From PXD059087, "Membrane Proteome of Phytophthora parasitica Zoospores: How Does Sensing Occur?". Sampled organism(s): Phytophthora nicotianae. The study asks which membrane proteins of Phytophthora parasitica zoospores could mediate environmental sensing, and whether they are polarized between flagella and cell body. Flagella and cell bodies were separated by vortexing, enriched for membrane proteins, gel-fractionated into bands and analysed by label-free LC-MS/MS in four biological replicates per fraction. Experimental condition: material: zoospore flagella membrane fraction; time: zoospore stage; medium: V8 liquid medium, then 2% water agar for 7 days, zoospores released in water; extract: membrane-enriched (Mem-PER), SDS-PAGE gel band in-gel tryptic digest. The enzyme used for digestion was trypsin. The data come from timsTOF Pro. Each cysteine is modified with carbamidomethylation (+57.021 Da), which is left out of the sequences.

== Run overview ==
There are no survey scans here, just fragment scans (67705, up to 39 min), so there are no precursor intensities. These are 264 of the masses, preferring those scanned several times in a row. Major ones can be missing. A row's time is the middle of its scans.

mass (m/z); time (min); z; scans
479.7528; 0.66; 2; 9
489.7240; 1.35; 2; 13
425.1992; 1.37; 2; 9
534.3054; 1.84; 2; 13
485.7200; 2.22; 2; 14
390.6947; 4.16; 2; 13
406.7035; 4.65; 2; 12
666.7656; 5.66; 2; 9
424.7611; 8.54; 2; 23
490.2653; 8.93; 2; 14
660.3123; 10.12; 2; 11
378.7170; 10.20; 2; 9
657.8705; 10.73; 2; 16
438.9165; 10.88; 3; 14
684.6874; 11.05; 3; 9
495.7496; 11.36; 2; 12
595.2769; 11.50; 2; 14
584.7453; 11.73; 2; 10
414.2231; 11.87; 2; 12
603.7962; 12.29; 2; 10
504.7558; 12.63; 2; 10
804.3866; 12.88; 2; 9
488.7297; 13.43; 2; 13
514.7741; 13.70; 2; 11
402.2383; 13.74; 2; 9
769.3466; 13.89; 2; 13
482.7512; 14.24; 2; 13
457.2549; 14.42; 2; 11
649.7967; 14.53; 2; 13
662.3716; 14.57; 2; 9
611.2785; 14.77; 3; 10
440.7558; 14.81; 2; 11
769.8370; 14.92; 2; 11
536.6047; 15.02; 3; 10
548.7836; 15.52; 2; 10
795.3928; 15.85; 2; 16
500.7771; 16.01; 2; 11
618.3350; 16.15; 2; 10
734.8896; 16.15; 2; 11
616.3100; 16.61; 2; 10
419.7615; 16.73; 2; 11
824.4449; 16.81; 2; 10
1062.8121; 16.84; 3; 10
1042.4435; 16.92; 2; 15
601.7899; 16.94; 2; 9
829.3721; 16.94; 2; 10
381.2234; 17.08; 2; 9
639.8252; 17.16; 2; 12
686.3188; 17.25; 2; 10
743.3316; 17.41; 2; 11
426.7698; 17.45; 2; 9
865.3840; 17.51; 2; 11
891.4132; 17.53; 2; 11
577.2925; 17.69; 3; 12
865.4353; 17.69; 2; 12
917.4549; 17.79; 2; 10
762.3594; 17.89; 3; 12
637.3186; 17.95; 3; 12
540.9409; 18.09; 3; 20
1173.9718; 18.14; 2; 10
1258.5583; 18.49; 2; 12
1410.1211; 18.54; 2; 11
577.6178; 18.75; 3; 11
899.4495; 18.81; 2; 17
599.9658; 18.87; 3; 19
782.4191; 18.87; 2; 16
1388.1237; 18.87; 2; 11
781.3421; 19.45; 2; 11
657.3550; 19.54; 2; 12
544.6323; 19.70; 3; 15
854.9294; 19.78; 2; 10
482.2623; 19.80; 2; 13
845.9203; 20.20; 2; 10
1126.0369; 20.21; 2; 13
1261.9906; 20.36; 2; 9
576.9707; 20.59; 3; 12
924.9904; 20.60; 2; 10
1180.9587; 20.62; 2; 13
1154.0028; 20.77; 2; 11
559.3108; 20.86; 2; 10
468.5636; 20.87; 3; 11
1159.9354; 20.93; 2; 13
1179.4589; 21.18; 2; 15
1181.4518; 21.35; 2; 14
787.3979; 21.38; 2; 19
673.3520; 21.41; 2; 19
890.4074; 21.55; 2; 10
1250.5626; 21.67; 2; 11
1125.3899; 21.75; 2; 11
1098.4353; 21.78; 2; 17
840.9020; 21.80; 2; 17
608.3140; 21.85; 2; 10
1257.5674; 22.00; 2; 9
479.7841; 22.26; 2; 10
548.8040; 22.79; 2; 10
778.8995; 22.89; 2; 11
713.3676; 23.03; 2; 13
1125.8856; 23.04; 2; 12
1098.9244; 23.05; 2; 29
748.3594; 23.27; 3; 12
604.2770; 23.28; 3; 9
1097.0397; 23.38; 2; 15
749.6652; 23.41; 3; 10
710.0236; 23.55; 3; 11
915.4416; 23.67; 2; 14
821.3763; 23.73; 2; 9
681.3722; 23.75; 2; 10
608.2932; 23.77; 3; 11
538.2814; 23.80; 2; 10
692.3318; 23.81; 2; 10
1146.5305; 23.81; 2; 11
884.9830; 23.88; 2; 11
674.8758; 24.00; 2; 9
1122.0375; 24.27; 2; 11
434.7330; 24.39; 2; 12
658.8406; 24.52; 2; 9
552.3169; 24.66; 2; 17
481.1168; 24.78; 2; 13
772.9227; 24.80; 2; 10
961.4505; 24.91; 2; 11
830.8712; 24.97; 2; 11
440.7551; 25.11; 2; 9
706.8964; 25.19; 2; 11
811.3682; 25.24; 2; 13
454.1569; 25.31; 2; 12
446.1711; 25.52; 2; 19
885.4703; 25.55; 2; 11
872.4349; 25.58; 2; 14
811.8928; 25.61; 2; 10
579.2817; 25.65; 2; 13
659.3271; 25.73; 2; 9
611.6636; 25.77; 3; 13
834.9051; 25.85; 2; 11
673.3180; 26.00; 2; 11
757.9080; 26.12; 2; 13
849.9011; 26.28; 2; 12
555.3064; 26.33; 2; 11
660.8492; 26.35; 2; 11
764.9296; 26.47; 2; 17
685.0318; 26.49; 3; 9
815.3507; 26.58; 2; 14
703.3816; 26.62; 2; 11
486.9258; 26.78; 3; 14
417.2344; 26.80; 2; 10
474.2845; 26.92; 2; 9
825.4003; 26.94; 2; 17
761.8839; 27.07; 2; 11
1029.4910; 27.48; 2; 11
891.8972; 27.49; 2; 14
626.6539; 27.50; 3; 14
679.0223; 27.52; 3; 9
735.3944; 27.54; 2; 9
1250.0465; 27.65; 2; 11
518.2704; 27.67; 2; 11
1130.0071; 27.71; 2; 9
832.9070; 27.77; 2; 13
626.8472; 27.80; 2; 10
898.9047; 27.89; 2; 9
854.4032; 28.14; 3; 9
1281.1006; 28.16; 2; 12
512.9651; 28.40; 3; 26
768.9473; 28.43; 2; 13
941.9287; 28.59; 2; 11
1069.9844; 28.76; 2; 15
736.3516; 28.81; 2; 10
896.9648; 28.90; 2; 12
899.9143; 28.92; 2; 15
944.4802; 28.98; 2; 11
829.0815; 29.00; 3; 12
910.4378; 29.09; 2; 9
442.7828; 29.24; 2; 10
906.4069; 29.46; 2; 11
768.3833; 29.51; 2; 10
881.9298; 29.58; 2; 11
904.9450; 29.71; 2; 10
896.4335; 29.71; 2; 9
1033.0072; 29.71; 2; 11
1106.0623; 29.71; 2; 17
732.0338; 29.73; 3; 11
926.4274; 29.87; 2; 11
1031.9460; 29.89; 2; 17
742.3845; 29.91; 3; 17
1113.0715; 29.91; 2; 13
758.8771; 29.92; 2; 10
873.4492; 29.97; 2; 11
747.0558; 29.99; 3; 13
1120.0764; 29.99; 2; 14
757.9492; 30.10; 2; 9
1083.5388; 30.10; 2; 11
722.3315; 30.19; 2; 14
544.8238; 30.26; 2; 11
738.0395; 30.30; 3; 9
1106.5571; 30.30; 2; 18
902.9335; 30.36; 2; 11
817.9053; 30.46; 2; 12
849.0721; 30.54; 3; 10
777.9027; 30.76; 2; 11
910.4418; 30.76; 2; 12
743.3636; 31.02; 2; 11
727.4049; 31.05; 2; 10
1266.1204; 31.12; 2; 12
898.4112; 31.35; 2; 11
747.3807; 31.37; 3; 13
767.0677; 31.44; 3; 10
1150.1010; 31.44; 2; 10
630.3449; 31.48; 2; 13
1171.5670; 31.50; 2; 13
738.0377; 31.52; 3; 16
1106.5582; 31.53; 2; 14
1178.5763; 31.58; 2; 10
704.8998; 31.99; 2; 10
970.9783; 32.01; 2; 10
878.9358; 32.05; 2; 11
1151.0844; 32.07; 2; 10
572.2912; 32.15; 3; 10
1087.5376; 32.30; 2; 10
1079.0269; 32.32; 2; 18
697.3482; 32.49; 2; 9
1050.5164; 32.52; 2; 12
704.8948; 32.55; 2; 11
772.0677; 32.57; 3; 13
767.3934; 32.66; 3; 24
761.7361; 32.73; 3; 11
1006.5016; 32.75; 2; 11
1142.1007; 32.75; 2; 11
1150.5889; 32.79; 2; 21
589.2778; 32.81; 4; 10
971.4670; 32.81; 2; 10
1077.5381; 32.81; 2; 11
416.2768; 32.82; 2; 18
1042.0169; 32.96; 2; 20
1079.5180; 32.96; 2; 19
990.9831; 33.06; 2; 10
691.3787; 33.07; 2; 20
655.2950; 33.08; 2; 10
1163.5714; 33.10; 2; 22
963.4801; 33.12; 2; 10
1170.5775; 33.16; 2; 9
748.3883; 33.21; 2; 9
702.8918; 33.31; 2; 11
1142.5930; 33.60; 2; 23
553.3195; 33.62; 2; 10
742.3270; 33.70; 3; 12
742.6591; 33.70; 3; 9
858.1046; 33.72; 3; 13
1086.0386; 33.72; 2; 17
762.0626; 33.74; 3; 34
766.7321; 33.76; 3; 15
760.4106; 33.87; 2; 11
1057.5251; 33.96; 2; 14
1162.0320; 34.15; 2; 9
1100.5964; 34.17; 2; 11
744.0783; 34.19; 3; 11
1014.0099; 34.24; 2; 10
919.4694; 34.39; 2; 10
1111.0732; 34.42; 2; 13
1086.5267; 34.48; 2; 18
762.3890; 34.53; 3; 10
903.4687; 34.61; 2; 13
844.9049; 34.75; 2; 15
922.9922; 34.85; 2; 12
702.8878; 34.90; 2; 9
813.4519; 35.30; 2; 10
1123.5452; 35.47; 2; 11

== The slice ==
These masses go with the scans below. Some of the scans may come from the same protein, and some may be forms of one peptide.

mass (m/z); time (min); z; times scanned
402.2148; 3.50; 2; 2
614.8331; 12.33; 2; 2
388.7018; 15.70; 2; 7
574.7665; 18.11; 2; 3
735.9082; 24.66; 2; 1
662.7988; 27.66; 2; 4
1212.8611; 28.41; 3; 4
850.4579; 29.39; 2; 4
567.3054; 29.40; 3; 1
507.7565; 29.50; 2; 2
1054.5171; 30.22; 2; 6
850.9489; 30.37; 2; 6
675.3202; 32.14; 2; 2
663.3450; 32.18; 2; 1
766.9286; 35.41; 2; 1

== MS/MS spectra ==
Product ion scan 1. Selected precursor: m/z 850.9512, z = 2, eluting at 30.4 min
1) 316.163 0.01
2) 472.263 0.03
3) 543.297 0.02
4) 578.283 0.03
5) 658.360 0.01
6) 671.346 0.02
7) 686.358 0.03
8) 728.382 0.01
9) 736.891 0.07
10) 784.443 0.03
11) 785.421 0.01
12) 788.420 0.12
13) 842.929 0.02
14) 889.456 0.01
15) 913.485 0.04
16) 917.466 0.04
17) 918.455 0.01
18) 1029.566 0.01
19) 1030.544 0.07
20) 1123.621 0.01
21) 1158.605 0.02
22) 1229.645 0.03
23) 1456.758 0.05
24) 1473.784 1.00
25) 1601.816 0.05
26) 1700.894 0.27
Assignments:
ion	m/z
y13+	1473.784
parent+	1700.894
y7+	788.420
y9+	1030.544
y13-NH3+	1456.758
y14+	1601.816
y8+	917.466
b8+	913.485
PFAQLQ[+0.9840] internal	686.358
y11+	1229.645
b7+	784.443
y5+	578.283
b4+	472.263
b6+	671.346
y10+	1158.605
b5+	543.297
b10+	1123.621
y13-H2O++	728.382
Hits:
  VQPFAQLQ[+0.9840]PITDSQK 0.99
Protein: Uncharacterized protein (L917_02783, W2LV32)

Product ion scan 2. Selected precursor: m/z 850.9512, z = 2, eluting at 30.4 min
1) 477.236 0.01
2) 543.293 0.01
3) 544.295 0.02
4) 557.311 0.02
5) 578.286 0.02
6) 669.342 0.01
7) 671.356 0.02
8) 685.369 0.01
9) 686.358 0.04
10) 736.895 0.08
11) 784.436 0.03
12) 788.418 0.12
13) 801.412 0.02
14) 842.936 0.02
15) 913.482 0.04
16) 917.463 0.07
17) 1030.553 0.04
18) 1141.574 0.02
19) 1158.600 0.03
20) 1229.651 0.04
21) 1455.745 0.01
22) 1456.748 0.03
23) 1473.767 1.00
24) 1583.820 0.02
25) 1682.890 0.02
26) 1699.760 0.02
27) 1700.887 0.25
The same precursor as scan 1 and at about the same time. The peaks in common include scan 1's b8+, y5+, y7+, y8+, y9+, y10+, y11+ and y13+.
Assignments:
ion	m/z
y13+	1473.767
parent+	1700.887
y7+	788.418
y8+	917.463
y11+	1229.651
b8+	913.482
PFAQLQ[+0.9840] internal	686.358
y9+	1030.553
b7+	784.436
y10+	1158.600
y13-NH3+	1456.748
b6+	671.356
y14-H2O+	1583.820
y5+	578.286
y10-NH3+	1141.574
y14++	801.412
PFAQL internal	557.311
y4+	477.236
y13-H2O+	1455.745
b5+	543.293
Hits:
  VQPFAQLQ[+0.9840]PITDSQK 0.99
Protein: Uncharacterized protein (L917_02783, W2LV32)

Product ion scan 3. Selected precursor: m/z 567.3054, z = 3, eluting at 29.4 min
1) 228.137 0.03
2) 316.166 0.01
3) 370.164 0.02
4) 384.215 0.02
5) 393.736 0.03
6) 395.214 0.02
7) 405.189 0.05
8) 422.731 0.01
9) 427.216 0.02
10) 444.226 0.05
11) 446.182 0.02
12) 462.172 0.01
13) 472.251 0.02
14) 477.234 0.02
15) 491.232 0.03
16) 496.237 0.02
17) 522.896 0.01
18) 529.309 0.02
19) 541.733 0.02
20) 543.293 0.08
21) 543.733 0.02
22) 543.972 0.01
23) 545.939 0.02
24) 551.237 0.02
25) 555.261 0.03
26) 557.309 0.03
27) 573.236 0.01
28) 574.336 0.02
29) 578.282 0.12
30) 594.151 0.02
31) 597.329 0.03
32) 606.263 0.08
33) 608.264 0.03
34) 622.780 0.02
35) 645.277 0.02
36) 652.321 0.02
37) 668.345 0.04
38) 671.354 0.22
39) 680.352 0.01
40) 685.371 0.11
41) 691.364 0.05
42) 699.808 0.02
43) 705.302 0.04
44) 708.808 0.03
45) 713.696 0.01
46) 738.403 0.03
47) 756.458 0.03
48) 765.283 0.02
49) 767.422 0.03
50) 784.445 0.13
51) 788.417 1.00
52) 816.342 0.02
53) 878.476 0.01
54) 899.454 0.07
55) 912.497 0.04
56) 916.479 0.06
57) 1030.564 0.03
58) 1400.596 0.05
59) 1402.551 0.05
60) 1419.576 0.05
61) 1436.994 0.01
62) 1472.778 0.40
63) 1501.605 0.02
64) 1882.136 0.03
Compared with scan 1, this peptide measures about 0.99 Da lighter. Shared peaks include that scan's b4+, b5+, b6+, b7+, y5+ and y7+. Shifted by that mass: that scan's b8+ to 912.497, y8+ to 916.479, y13+ to 1472.778.
Assignments:
ion	m/z
y7+	788.417
y13+	1472.778
b6+	671.354
b7+	784.445
y5+	578.282
PFAQLQ internal	685.371
b5+	543.293
y8-NH3+	899.454
y8+	916.479
y6+	691.364
QPFA internal	444.226
b8+	912.497
PFAQL internal	557.309
b2+	228.137
b7-NH3+	767.422
y4+	477.234
b4+	472.251
PFA internal	316.166
Hits:
  VQPFAQLQPITDSQK 0.99
Protein: Uncharacterized protein (L917_02783, W2LV32)

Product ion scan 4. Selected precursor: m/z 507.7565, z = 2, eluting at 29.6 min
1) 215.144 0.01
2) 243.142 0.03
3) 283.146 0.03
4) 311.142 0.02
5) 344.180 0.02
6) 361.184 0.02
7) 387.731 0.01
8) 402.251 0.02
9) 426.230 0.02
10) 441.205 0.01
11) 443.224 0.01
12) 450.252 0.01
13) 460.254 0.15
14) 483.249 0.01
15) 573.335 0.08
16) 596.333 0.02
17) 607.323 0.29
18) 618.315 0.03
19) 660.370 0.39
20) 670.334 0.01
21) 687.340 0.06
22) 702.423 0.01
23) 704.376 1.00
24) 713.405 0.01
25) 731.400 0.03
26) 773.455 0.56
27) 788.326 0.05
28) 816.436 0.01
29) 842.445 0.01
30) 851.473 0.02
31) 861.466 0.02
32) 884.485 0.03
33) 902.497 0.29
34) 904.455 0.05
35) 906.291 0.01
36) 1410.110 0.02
Assignments:
ion	m/z
y6+	704.376
y5+	607.323
y4+	460.254
a2+	283.146
b2+	311.142
y3+	361.184
y7++	426.230
y6-NH3++	344.180
y4-NH3+	443.224
Hits:
  YFPFVEGR 0.99
Protein: VWFA domain-containing protein (L914_05619, W2LKF6)

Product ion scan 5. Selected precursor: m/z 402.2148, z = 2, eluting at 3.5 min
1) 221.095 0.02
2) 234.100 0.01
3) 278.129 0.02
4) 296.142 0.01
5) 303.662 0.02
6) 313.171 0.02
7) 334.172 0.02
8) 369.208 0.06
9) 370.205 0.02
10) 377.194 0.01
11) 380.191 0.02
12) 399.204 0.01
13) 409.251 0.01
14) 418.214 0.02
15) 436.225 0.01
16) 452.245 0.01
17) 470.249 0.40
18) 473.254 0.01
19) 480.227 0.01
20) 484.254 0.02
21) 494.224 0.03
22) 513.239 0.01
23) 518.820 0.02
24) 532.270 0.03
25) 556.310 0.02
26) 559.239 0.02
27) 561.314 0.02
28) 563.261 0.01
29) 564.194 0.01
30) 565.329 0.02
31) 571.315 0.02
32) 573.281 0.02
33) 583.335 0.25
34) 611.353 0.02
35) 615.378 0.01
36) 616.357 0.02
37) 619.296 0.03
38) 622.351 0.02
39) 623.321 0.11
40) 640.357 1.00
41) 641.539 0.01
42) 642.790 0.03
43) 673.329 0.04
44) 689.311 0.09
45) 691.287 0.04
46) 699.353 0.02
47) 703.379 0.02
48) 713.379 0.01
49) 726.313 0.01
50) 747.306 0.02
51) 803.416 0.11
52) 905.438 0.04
Assignments:
ion	m/z
y6+	640.357
y4+	470.249
y5+	583.335
y6-NH3+	623.321
parent+	803.416
y3+	369.208
b2+	221.095
b3+	334.172
y5-H2O+	565.329
y6-H2O+	622.351
y4-H2O+	452.245
Hits:
  YGITGHR 0.95
Protein: Uncharacterized protein (L917_02783, W2LV32)

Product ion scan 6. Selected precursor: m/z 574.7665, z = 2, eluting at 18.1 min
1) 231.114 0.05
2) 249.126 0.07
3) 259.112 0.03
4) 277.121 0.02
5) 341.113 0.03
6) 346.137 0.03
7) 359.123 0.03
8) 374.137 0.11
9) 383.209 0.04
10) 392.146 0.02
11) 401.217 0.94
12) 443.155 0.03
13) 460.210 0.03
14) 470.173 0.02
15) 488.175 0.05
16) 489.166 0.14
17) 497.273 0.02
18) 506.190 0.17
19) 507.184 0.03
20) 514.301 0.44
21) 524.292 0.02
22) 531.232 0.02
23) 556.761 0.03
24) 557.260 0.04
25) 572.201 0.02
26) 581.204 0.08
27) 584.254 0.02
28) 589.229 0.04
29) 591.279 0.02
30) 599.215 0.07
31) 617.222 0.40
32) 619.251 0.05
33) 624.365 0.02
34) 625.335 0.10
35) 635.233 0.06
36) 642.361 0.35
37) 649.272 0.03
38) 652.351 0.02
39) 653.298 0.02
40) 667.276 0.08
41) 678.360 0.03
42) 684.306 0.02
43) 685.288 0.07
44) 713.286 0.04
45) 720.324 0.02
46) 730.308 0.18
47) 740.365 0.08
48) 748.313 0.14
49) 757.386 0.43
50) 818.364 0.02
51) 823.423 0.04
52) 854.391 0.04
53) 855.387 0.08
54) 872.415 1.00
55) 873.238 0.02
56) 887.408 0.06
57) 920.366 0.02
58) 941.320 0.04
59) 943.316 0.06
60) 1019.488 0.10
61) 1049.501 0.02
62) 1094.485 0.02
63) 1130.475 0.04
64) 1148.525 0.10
Assignments:
ion	m/z
y7+	872.415
y3+	401.217
y4+	514.301
y6+	757.386
b5-H2O+	617.222
y5+	642.361
b6-H2O+	730.308
FDDQ internal	506.190
b6+	748.313
b4-H2O+	489.166
b3-H2O+	374.137
y5-NH3+	625.335
y8+	1019.488
parent+	1148.525
y6-NH3+	740.365
y7-NH3+	855.387
a2+	249.126
b5+	635.233
y3-H2O+	383.209
DDQ internal	359.123
b2-H2O+	259.112
b3+	392.146
a6+	720.324
b2+	277.121
y4-NH3+	497.273
Hits:
  EFDDQLPER 0.99
Protein: VWFA domain-containing protein (L914_05619, W2LKF6)

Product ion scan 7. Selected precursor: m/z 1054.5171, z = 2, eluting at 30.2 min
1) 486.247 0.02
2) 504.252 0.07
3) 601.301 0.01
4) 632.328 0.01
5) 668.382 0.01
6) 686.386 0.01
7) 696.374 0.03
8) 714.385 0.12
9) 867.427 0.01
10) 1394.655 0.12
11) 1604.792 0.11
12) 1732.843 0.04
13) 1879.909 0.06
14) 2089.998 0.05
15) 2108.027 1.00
Assignments:
ion	m/z
parent+	2108.027
b6+	714.385
y12+	1394.655
y14+	1604.792
b4+	504.252
y16+	1879.909
y15+	1732.843
b6-H2O+	696.374
b5+	601.301
y5+	632.328
a6+	686.386
Hits:
  EVFQPIPDSYNSVEEVQK 0.90
Protein: VWFA domain-containing protein (L914_05619, W2LKF6)

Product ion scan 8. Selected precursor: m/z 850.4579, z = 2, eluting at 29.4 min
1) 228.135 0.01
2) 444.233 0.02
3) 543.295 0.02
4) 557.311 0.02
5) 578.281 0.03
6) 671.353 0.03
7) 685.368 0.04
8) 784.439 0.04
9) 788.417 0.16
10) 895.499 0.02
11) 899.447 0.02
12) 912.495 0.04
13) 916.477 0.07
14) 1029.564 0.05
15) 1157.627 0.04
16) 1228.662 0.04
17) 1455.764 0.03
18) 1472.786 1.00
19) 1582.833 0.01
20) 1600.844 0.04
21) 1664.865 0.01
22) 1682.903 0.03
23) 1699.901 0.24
Same neutral mass as scan 3, at another charge and at about the same time. Shared peaks include that scan's b5+, b6+, b7+, b8+, y5+, y7+, y8+ and y13+.
Assignments:
ion	m/z
y13+	1472.786
parent+	1699.901
y7+	788.417
y8+	916.477
y9+	1029.564
y14+	1600.844
PFAQLQ internal	685.368
b7+	784.439
y11+	1228.662
b8+	912.495
y10+	1157.627
y13-NH3+	1455.764
b6+	671.353
y5+	578.281
PFAQL internal	557.311
b5+	543.295
y8-NH3+	899.447
y14-H2O+	1582.833
b2+	228.135
Hits:
  VQPFAQLQPITDSQK 0.99
Protein: Uncharacterized protein (L917_02783, W2LV32)

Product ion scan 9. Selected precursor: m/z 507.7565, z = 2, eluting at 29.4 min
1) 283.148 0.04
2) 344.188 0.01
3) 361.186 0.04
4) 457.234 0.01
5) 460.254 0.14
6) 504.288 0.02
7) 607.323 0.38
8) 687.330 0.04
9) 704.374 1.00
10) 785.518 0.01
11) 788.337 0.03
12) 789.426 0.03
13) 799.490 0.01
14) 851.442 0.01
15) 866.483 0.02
Same precursor as scan 4 and at about the same time. Recurring here: scan 4's y3+, y4+, y5+ and y6+.
Assignments:
ion	m/z
y6+	704.374
y5+	607.323
y4+	460.254
y3+	361.186
a2+	283.148
y7+	851.442
Hits:
  YFPFVEGR 0.99
Protein: VWFA domain-containing protein (L914_05619, W2LKF6)

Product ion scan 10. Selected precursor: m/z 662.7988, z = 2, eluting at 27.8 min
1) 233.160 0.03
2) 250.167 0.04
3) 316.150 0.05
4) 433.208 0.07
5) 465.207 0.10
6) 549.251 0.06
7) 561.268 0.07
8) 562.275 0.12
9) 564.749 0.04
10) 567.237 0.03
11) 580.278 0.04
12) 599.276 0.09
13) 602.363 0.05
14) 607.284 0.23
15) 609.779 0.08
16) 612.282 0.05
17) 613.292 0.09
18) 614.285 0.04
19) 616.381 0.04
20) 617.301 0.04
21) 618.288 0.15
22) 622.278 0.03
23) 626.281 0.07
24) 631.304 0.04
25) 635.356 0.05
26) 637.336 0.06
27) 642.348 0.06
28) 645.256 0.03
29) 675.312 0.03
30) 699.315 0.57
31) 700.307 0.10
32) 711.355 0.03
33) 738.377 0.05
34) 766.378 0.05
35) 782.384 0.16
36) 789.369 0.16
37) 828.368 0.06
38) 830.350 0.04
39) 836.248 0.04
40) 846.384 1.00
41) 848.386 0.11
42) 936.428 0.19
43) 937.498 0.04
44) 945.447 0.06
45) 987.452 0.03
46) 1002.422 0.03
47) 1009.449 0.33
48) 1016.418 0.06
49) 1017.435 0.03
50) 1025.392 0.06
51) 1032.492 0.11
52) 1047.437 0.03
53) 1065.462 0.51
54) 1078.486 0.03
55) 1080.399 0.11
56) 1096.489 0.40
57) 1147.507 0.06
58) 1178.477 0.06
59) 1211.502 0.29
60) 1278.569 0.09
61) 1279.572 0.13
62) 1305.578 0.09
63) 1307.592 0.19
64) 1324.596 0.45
Assignments:
ion	m/z
y7+	846.384
y6+	699.315
parent+	1324.596
y9+	1096.489
y8+	1009.449
y10+	1211.502
y7-CH4SO+	782.384
y4+	465.207
b5+	626.281
b10+	1178.477
y10-CH4SO+	1147.507
y7-H2O+	828.368
y8-CH4SO+	945.447
y5+	612.282
b3+	316.150
Hits:
  LDSYFSFM[+15.9949]GNK 0.99
Protein: Uncharacterized protein (L917_02783, W2LV32)

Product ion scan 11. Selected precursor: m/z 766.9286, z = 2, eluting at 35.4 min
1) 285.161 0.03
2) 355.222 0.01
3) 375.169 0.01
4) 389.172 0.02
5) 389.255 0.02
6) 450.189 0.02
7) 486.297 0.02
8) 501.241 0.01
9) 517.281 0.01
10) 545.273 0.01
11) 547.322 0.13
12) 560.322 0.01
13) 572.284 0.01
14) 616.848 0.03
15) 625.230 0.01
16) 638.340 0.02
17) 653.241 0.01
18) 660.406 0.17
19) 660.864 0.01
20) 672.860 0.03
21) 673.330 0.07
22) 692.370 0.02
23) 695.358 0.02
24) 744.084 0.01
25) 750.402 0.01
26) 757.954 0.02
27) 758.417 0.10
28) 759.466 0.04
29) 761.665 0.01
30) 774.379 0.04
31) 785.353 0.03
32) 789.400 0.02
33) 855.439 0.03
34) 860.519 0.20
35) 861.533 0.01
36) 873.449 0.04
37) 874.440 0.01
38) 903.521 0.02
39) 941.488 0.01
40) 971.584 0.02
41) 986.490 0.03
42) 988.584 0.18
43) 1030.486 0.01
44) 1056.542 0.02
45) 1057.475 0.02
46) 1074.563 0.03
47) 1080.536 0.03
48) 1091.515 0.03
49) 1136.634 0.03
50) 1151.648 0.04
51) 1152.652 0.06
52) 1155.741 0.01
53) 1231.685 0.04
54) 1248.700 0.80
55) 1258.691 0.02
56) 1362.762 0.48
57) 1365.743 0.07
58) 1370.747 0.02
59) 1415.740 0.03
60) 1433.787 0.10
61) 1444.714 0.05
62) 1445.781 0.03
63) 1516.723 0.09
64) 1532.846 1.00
Assignments:
ion	m/z
parent+	1532.846
y11+	1248.700
y12+	1362.762
y8+	860.519
y9+	988.584
y6+	660.406
y5+	547.322
y13+	1433.787
parent-NH3++	758.417
b6+	673.330
b7+	774.379
b8+	873.449
y7+	759.466
y11-NH3+	1231.685
y10+	1151.648
b3+	285.161
y12-H2O++	672.860
b8-H2O+	855.439
y3+	389.255
b10-NH3+	1056.542
b5+	545.273
a5+	517.281
NPY internal	375.169
Hits:
  VANPYQTVISAITR 0.99
Protein: VWFA domain-containing protein (L914_05619, W2LKF6)

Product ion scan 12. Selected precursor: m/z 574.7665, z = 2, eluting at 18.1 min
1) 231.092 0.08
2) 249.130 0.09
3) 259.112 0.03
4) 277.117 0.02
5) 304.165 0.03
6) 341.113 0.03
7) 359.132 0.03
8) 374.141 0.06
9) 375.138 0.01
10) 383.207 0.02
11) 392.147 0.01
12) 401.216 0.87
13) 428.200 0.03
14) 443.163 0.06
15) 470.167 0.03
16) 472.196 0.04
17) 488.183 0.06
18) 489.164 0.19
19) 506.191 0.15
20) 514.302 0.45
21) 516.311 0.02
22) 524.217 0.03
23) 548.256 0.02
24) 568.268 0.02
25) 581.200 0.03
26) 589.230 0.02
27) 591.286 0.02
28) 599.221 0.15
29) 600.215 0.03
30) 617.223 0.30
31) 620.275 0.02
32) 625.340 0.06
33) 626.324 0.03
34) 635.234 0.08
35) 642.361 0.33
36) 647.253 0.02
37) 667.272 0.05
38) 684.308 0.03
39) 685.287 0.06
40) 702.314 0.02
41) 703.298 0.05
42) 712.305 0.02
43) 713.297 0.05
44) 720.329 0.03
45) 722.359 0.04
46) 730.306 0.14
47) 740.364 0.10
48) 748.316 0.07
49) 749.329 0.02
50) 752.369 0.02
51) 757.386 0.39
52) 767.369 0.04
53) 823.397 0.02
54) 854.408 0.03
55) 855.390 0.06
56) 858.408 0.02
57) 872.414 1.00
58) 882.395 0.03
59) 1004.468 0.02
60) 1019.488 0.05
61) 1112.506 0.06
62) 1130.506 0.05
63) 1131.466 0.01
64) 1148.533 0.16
Same precursor as scan 6 and at about the same time. The peaks in common include that scan's b5+, b6+, y3+, y4+, y5+, y6+, y7+ and y8+.
Assignments:
ion	m/z
y7+	872.414
y3+	401.216
y4+	514.302
y6+	757.386
y5+	642.361
b5-H2O+	617.223
b4-H2O+	489.164
parent+	1148.533
FDDQ internal	506.191
b6-H2O+	730.306
y6-NH3+	740.364
b5+	635.234
b6+	748.316
y5-NH3+	625.340
b3-H2O+	374.141
y7-NH3+	855.390
y8+	1019.488
y7-H2O+	854.408
y2+	304.165
y7-NH3++	428.200
b2-H2O+	259.112
b2+	277.117
y3-H2O+	383.207
b3+	392.147
Hits:
  EFDDQLPER 0.99
Protein: VWFA domain-containing protein (L914_05619, W2LKF6)

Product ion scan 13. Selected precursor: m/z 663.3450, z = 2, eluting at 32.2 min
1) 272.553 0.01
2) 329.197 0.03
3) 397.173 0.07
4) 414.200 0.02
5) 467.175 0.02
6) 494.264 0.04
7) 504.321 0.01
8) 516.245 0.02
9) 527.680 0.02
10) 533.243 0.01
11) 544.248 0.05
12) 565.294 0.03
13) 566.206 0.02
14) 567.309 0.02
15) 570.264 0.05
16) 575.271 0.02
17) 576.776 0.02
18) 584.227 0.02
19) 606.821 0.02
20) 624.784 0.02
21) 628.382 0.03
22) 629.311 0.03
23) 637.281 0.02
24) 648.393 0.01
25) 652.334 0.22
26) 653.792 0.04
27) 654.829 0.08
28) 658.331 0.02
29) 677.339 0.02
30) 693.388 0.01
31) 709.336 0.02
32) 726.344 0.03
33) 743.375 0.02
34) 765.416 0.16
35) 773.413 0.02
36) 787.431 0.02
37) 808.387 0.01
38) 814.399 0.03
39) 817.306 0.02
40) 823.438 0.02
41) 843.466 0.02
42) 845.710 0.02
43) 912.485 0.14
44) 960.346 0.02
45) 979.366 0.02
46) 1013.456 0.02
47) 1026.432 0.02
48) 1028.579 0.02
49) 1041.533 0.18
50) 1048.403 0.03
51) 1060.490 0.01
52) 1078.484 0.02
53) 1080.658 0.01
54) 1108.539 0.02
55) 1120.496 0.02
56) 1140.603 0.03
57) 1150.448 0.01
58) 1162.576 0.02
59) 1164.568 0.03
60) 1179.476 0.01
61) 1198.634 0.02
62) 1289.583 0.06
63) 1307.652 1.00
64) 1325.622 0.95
Assignments:
ion	m/z
y6+	652.334
y9+	1041.533
y7+	765.416
y8+	912.485
parent-NH3++	654.829
b4-NH3+	397.173
b5-NH3+	544.248
y4+	494.264
y10+	1140.603
y5+	565.294
b10+	1108.539
b7-H2O+	743.375
b4+	414.200
Hits:
  QGVEFISAFEAK 0.99
Protein: folate gamma-glutamyl hydrolase (L917_16928, W2KD36)

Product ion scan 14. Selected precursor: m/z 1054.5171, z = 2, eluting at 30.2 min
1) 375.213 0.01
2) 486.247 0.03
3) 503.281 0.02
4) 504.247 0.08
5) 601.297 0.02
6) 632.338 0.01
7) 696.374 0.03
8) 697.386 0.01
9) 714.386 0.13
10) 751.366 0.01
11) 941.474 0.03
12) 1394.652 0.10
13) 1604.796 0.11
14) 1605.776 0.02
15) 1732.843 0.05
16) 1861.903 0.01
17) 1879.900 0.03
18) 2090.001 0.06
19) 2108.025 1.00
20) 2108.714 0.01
Same precursor as scan 7 and at about the same time. The peaks in common include scan 7's b4+, b5+, b6+, y12+, y14+, y15+ and y16+.
Assignments:
ion	m/z
parent+	2108.025
b6+	714.386
y14+	1604.796
y12+	1394.652
b4+	504.247
y15+	1732.843
b6-H2O+	696.374
y16+	1879.900
y4-NH3+	486.247
b5+	601.297
y4+	503.281
y16-H2O+	1861.903
Hits:
  EVFQPIPDSYNSVEEVQK 0.90
Protein: VWFA domain-containing protein (L914_05619, W2LKF6)

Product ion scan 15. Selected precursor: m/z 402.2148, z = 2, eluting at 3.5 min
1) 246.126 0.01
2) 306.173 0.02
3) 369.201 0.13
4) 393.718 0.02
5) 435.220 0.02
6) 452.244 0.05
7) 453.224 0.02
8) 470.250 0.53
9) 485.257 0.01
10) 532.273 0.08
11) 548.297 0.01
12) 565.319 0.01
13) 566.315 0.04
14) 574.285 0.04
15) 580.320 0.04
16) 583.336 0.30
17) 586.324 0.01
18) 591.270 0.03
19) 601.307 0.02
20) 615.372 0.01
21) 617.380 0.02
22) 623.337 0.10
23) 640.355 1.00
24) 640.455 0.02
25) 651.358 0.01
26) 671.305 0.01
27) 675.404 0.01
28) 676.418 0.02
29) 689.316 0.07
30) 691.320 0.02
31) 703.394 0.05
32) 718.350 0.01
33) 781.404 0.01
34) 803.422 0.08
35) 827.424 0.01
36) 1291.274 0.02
Same precursor as scan 5 and at about the same time. The peaks in common include scan 5's y3+, y4+, y5+ and y6+.
Assignments:
ion	m/z
y6+	640.355
y4+	470.250
y5+	583.336
y3+	369.201
y6-NH3+	623.337
parent+	803.422
y4-H2O+	452.244
b4+	435.220
y4-NH3+	453.224
y5-H2O+	565.319
Hits:
  YGITGHR 0.99
Protein: Uncharacterized protein (L917_02783, W2LV32)

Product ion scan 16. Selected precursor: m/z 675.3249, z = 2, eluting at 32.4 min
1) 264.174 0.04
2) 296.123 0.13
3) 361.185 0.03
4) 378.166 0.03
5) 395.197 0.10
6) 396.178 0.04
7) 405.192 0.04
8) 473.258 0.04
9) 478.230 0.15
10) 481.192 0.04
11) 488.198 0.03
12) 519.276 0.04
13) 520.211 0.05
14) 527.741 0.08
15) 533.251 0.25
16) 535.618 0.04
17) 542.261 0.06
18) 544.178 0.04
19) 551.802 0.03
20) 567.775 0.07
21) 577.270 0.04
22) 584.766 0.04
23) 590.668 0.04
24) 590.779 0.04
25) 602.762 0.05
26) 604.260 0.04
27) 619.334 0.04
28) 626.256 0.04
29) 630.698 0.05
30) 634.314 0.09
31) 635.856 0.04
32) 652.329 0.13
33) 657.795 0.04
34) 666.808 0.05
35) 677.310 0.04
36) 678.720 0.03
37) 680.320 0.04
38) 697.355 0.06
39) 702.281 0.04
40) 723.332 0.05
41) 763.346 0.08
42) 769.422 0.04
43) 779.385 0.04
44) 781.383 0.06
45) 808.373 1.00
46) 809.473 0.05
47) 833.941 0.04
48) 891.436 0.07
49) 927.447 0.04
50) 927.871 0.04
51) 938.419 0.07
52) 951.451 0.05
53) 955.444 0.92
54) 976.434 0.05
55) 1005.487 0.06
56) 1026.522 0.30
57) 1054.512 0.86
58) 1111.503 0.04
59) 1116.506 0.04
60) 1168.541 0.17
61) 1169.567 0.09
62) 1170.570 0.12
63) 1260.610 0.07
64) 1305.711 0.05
Assignments:
ion	m/z
b6+	808.373
b7+	955.444
b8+	1054.512
a8+	1026.522
b4+	533.251
b9+	1168.541
b7++	478.230
y2+	296.123
y3+	395.197
b7-NH3+	938.419
y4+	542.261
parent-NH3++	666.808
a7+	927.447
b6-NH3++	396.178
b5+	680.320
FVN internal	361.185
y3-NH3+	378.166
Hits:
  RFDNFQFVNY 0.99
Protein: VWFA domain-containing protein (L914_05619, W2LKF6)

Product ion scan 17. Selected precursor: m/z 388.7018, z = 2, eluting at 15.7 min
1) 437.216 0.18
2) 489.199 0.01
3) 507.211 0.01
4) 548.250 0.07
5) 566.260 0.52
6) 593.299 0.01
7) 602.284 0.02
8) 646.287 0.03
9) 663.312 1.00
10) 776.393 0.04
Assignments: none
Hits: unknown

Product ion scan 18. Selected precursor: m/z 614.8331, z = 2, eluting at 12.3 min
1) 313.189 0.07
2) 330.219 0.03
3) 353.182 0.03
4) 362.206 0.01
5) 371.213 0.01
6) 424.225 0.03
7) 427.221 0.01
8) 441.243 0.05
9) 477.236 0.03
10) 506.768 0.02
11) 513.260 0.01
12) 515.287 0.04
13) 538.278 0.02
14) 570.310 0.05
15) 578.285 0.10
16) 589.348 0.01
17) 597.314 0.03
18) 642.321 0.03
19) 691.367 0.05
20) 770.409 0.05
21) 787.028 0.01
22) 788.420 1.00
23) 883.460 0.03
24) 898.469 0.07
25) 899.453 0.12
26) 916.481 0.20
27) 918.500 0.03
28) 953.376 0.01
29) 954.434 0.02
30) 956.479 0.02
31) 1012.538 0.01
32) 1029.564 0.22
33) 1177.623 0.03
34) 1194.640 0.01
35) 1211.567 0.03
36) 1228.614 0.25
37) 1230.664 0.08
Compared with scan 3, the neutral mass is about 471.24 Da lighter. The peaks in common include that scan's y4+, y5+, y6+, y7+ and y8+.
Assignments:
ion	m/z
y7+	788.420
y9+	1029.564
y8+	916.481
y8-NH3+	899.453
y5+	578.285
y8-H2O+	898.469
b3+	313.189
y7-H2O+	770.409
y6+	691.367
y10-H2O++	570.310
y9++	515.287
b4-NH3+	424.225
y4+	477.236
y9-NH3++	506.768
y9-NH3+	1012.538
y3+	362.206
PITD internal	427.221
Hits:
  AQLQPITDSQK 0.99
Protein: Uncharacterized protein (L917_02783, W2LV32)

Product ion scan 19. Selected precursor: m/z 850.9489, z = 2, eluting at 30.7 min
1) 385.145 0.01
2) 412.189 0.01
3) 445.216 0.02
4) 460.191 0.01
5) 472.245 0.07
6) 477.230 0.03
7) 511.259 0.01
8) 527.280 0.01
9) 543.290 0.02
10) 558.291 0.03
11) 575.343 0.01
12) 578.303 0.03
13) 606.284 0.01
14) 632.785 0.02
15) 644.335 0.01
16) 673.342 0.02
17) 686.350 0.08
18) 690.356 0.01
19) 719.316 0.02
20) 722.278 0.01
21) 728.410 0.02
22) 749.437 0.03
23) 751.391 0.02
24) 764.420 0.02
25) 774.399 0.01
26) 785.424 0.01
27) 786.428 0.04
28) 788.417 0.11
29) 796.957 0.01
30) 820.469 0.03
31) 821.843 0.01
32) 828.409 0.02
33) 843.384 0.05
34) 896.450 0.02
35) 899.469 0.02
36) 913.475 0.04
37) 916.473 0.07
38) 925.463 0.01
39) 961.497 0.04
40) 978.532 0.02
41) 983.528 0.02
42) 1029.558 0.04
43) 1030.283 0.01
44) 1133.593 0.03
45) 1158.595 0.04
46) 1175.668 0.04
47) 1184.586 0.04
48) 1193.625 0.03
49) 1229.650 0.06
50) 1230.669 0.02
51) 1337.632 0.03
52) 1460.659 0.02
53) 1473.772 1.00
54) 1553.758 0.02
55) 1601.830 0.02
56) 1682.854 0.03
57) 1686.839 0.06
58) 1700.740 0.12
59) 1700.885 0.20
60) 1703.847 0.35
Same precursor as scan 1 and at about the same time. A modification may sit on another residue here, which would move the fragments between the two sites. Recurring here: that scan's b5+, b8+, y7+, y10+, y11+, y13+ and y14+.
Assignments:
ion	m/z
y13+	1473.772
parent+	1700.885
y7+	788.417
PFAQ[+0.9840]LQ internal	686.350
y8+	916.473
y11+	1229.650
y10+	1158.595
b8+	913.475
y9+	1029.558
PFAQ[+0.9840]L internal	558.291
y4+	477.230
y14+	1601.830
y6-H2O+	673.342
b5+	543.290
b8-NH3+	896.450
b7+	785.424
Hits:
  VQPFAQ[+0.9840]LQPITDSQK 0.99
Protein: Uncharacterized protein (L917_02783, W2LV32)

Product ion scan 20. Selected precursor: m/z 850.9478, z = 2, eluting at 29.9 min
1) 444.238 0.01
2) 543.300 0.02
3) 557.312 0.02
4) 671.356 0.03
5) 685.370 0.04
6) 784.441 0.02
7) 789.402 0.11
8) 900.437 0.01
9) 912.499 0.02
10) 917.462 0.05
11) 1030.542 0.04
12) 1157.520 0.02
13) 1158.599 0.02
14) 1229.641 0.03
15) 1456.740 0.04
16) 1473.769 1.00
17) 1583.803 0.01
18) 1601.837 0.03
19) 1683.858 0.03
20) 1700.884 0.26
Same precursor as scan 19. A modification may sit on another residue here, which would move the fragments between the two sites. The peaks in common include that scan's b5+, y10+, y11+, y13+ and y14+.
Assignments:
ion	m/z
y13+	1473.769
parent+	1700.884
y7+	789.402
y8+	917.462
y9+	1030.542
PFAQLQ internal	685.370
y13-NH3+	1456.740
y14+	1601.837
y11+	1229.641
b6+	671.356
y10+	1158.599
b7+	784.441
b8+	912.499
PFAQL internal	557.312
b5+	543.300
y8-NH3+	900.437
y14-H2O+	1583.803
Hits:
  VQPFAQLQPITDSQ[+0.9840]K 0.90
Protein: Uncharacterized protein (L917_02783, W2LV32)

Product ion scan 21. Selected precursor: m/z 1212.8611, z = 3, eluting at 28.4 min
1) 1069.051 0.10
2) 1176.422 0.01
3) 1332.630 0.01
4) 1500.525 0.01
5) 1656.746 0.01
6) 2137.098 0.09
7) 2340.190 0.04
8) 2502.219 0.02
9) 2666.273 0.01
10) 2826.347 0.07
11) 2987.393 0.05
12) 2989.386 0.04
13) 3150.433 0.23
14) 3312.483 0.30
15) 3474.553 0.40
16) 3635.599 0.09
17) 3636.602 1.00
Assignments: none
Hits: not identified

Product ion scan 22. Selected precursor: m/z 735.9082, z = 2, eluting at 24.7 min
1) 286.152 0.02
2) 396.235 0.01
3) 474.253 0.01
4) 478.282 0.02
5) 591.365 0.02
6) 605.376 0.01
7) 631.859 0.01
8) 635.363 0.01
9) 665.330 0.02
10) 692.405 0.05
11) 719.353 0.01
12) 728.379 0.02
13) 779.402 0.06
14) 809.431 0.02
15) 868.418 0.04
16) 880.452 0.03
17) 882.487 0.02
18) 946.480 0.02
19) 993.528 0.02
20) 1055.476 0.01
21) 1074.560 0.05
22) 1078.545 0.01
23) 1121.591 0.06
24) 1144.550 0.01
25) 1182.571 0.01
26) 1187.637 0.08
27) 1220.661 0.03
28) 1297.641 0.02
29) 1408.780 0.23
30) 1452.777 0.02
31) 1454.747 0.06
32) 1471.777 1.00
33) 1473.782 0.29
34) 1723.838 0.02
Assignments:
ion	m/z
y7+	779.402
y10+	1121.591
b6+	692.405
y8+	880.452
y11+	1220.661
y6-NH3+	665.330
b5+	591.365
b4+	478.282
y9+	993.528
Hits:
  HLVQLTPGSYLDK 0.90
Protein: Ubiquitin carboxyl-terminal hydrolase (L914_20499, W2M8V4)

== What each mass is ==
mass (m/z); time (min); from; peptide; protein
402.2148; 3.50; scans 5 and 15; YGITGHR; Uncharacterized protein (W2LV32)
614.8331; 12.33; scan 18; AQLQPITDSQK; Uncharacterized protein (W2LV32)
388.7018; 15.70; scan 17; unassigned; -
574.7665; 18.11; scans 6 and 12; EFDDQLPER; VWFA domain-containing protein (W2LKF6)
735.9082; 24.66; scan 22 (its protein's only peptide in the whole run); HLVQLTPGSYLDK; Ubiquitin carboxyl-terminal hydrolase (W2M8V4) (rests on one peptide)
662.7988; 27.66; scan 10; LDSYFSFM[+15.9949]GNK; Uncharacterized protein (W2LV32)
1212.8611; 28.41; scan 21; unassigned; -
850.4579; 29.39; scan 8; VQPFAQLQPITDSQK; Uncharacterized protein (W2LV32)
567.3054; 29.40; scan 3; VQPFAQLQPITDSQK; Uncharacterized protein (W2LV32)
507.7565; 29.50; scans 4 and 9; YFPFVEGR; VWFA domain-containing protein (W2LKF6)
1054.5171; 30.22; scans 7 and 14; EVFQPIPDSYNSVEEVQK; VWFA domain-containing protein (W2LKF6)
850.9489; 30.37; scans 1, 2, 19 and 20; VQPFAQLQ[+0.9840]PITDSQK; Uncharacterized protein (W2LV32)
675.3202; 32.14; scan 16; RFDNFQFVNY; VWFA domain-containing protein (W2LKF6)
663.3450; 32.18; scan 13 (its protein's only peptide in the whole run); QGVEFISAFEAK; folate gamma-glutamyl hydrolase (W2KD36) (rests on one peptide)
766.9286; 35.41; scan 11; VANPYQTVISAITR; VWFA domain-containing protein (W2LKF6)

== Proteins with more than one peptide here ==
- Scans 1, 2, 3, 5, 8, 10, 15, 18, 19 and 20: 4 peptides of Uncharacterized protein (L917_02783, W2LV32). These scans cover residues 29-43, 117-123 and 172-182 of its 245 residues.
- Scans 4, 6, 7, 9, 11, 12, 14 and 16: 5 peptides of VWFA domain-containing protein (L914_05619, W2LKF6). These scans cover residues 8-25, 69-82, 110-117 and 206-224 of its 288 residues.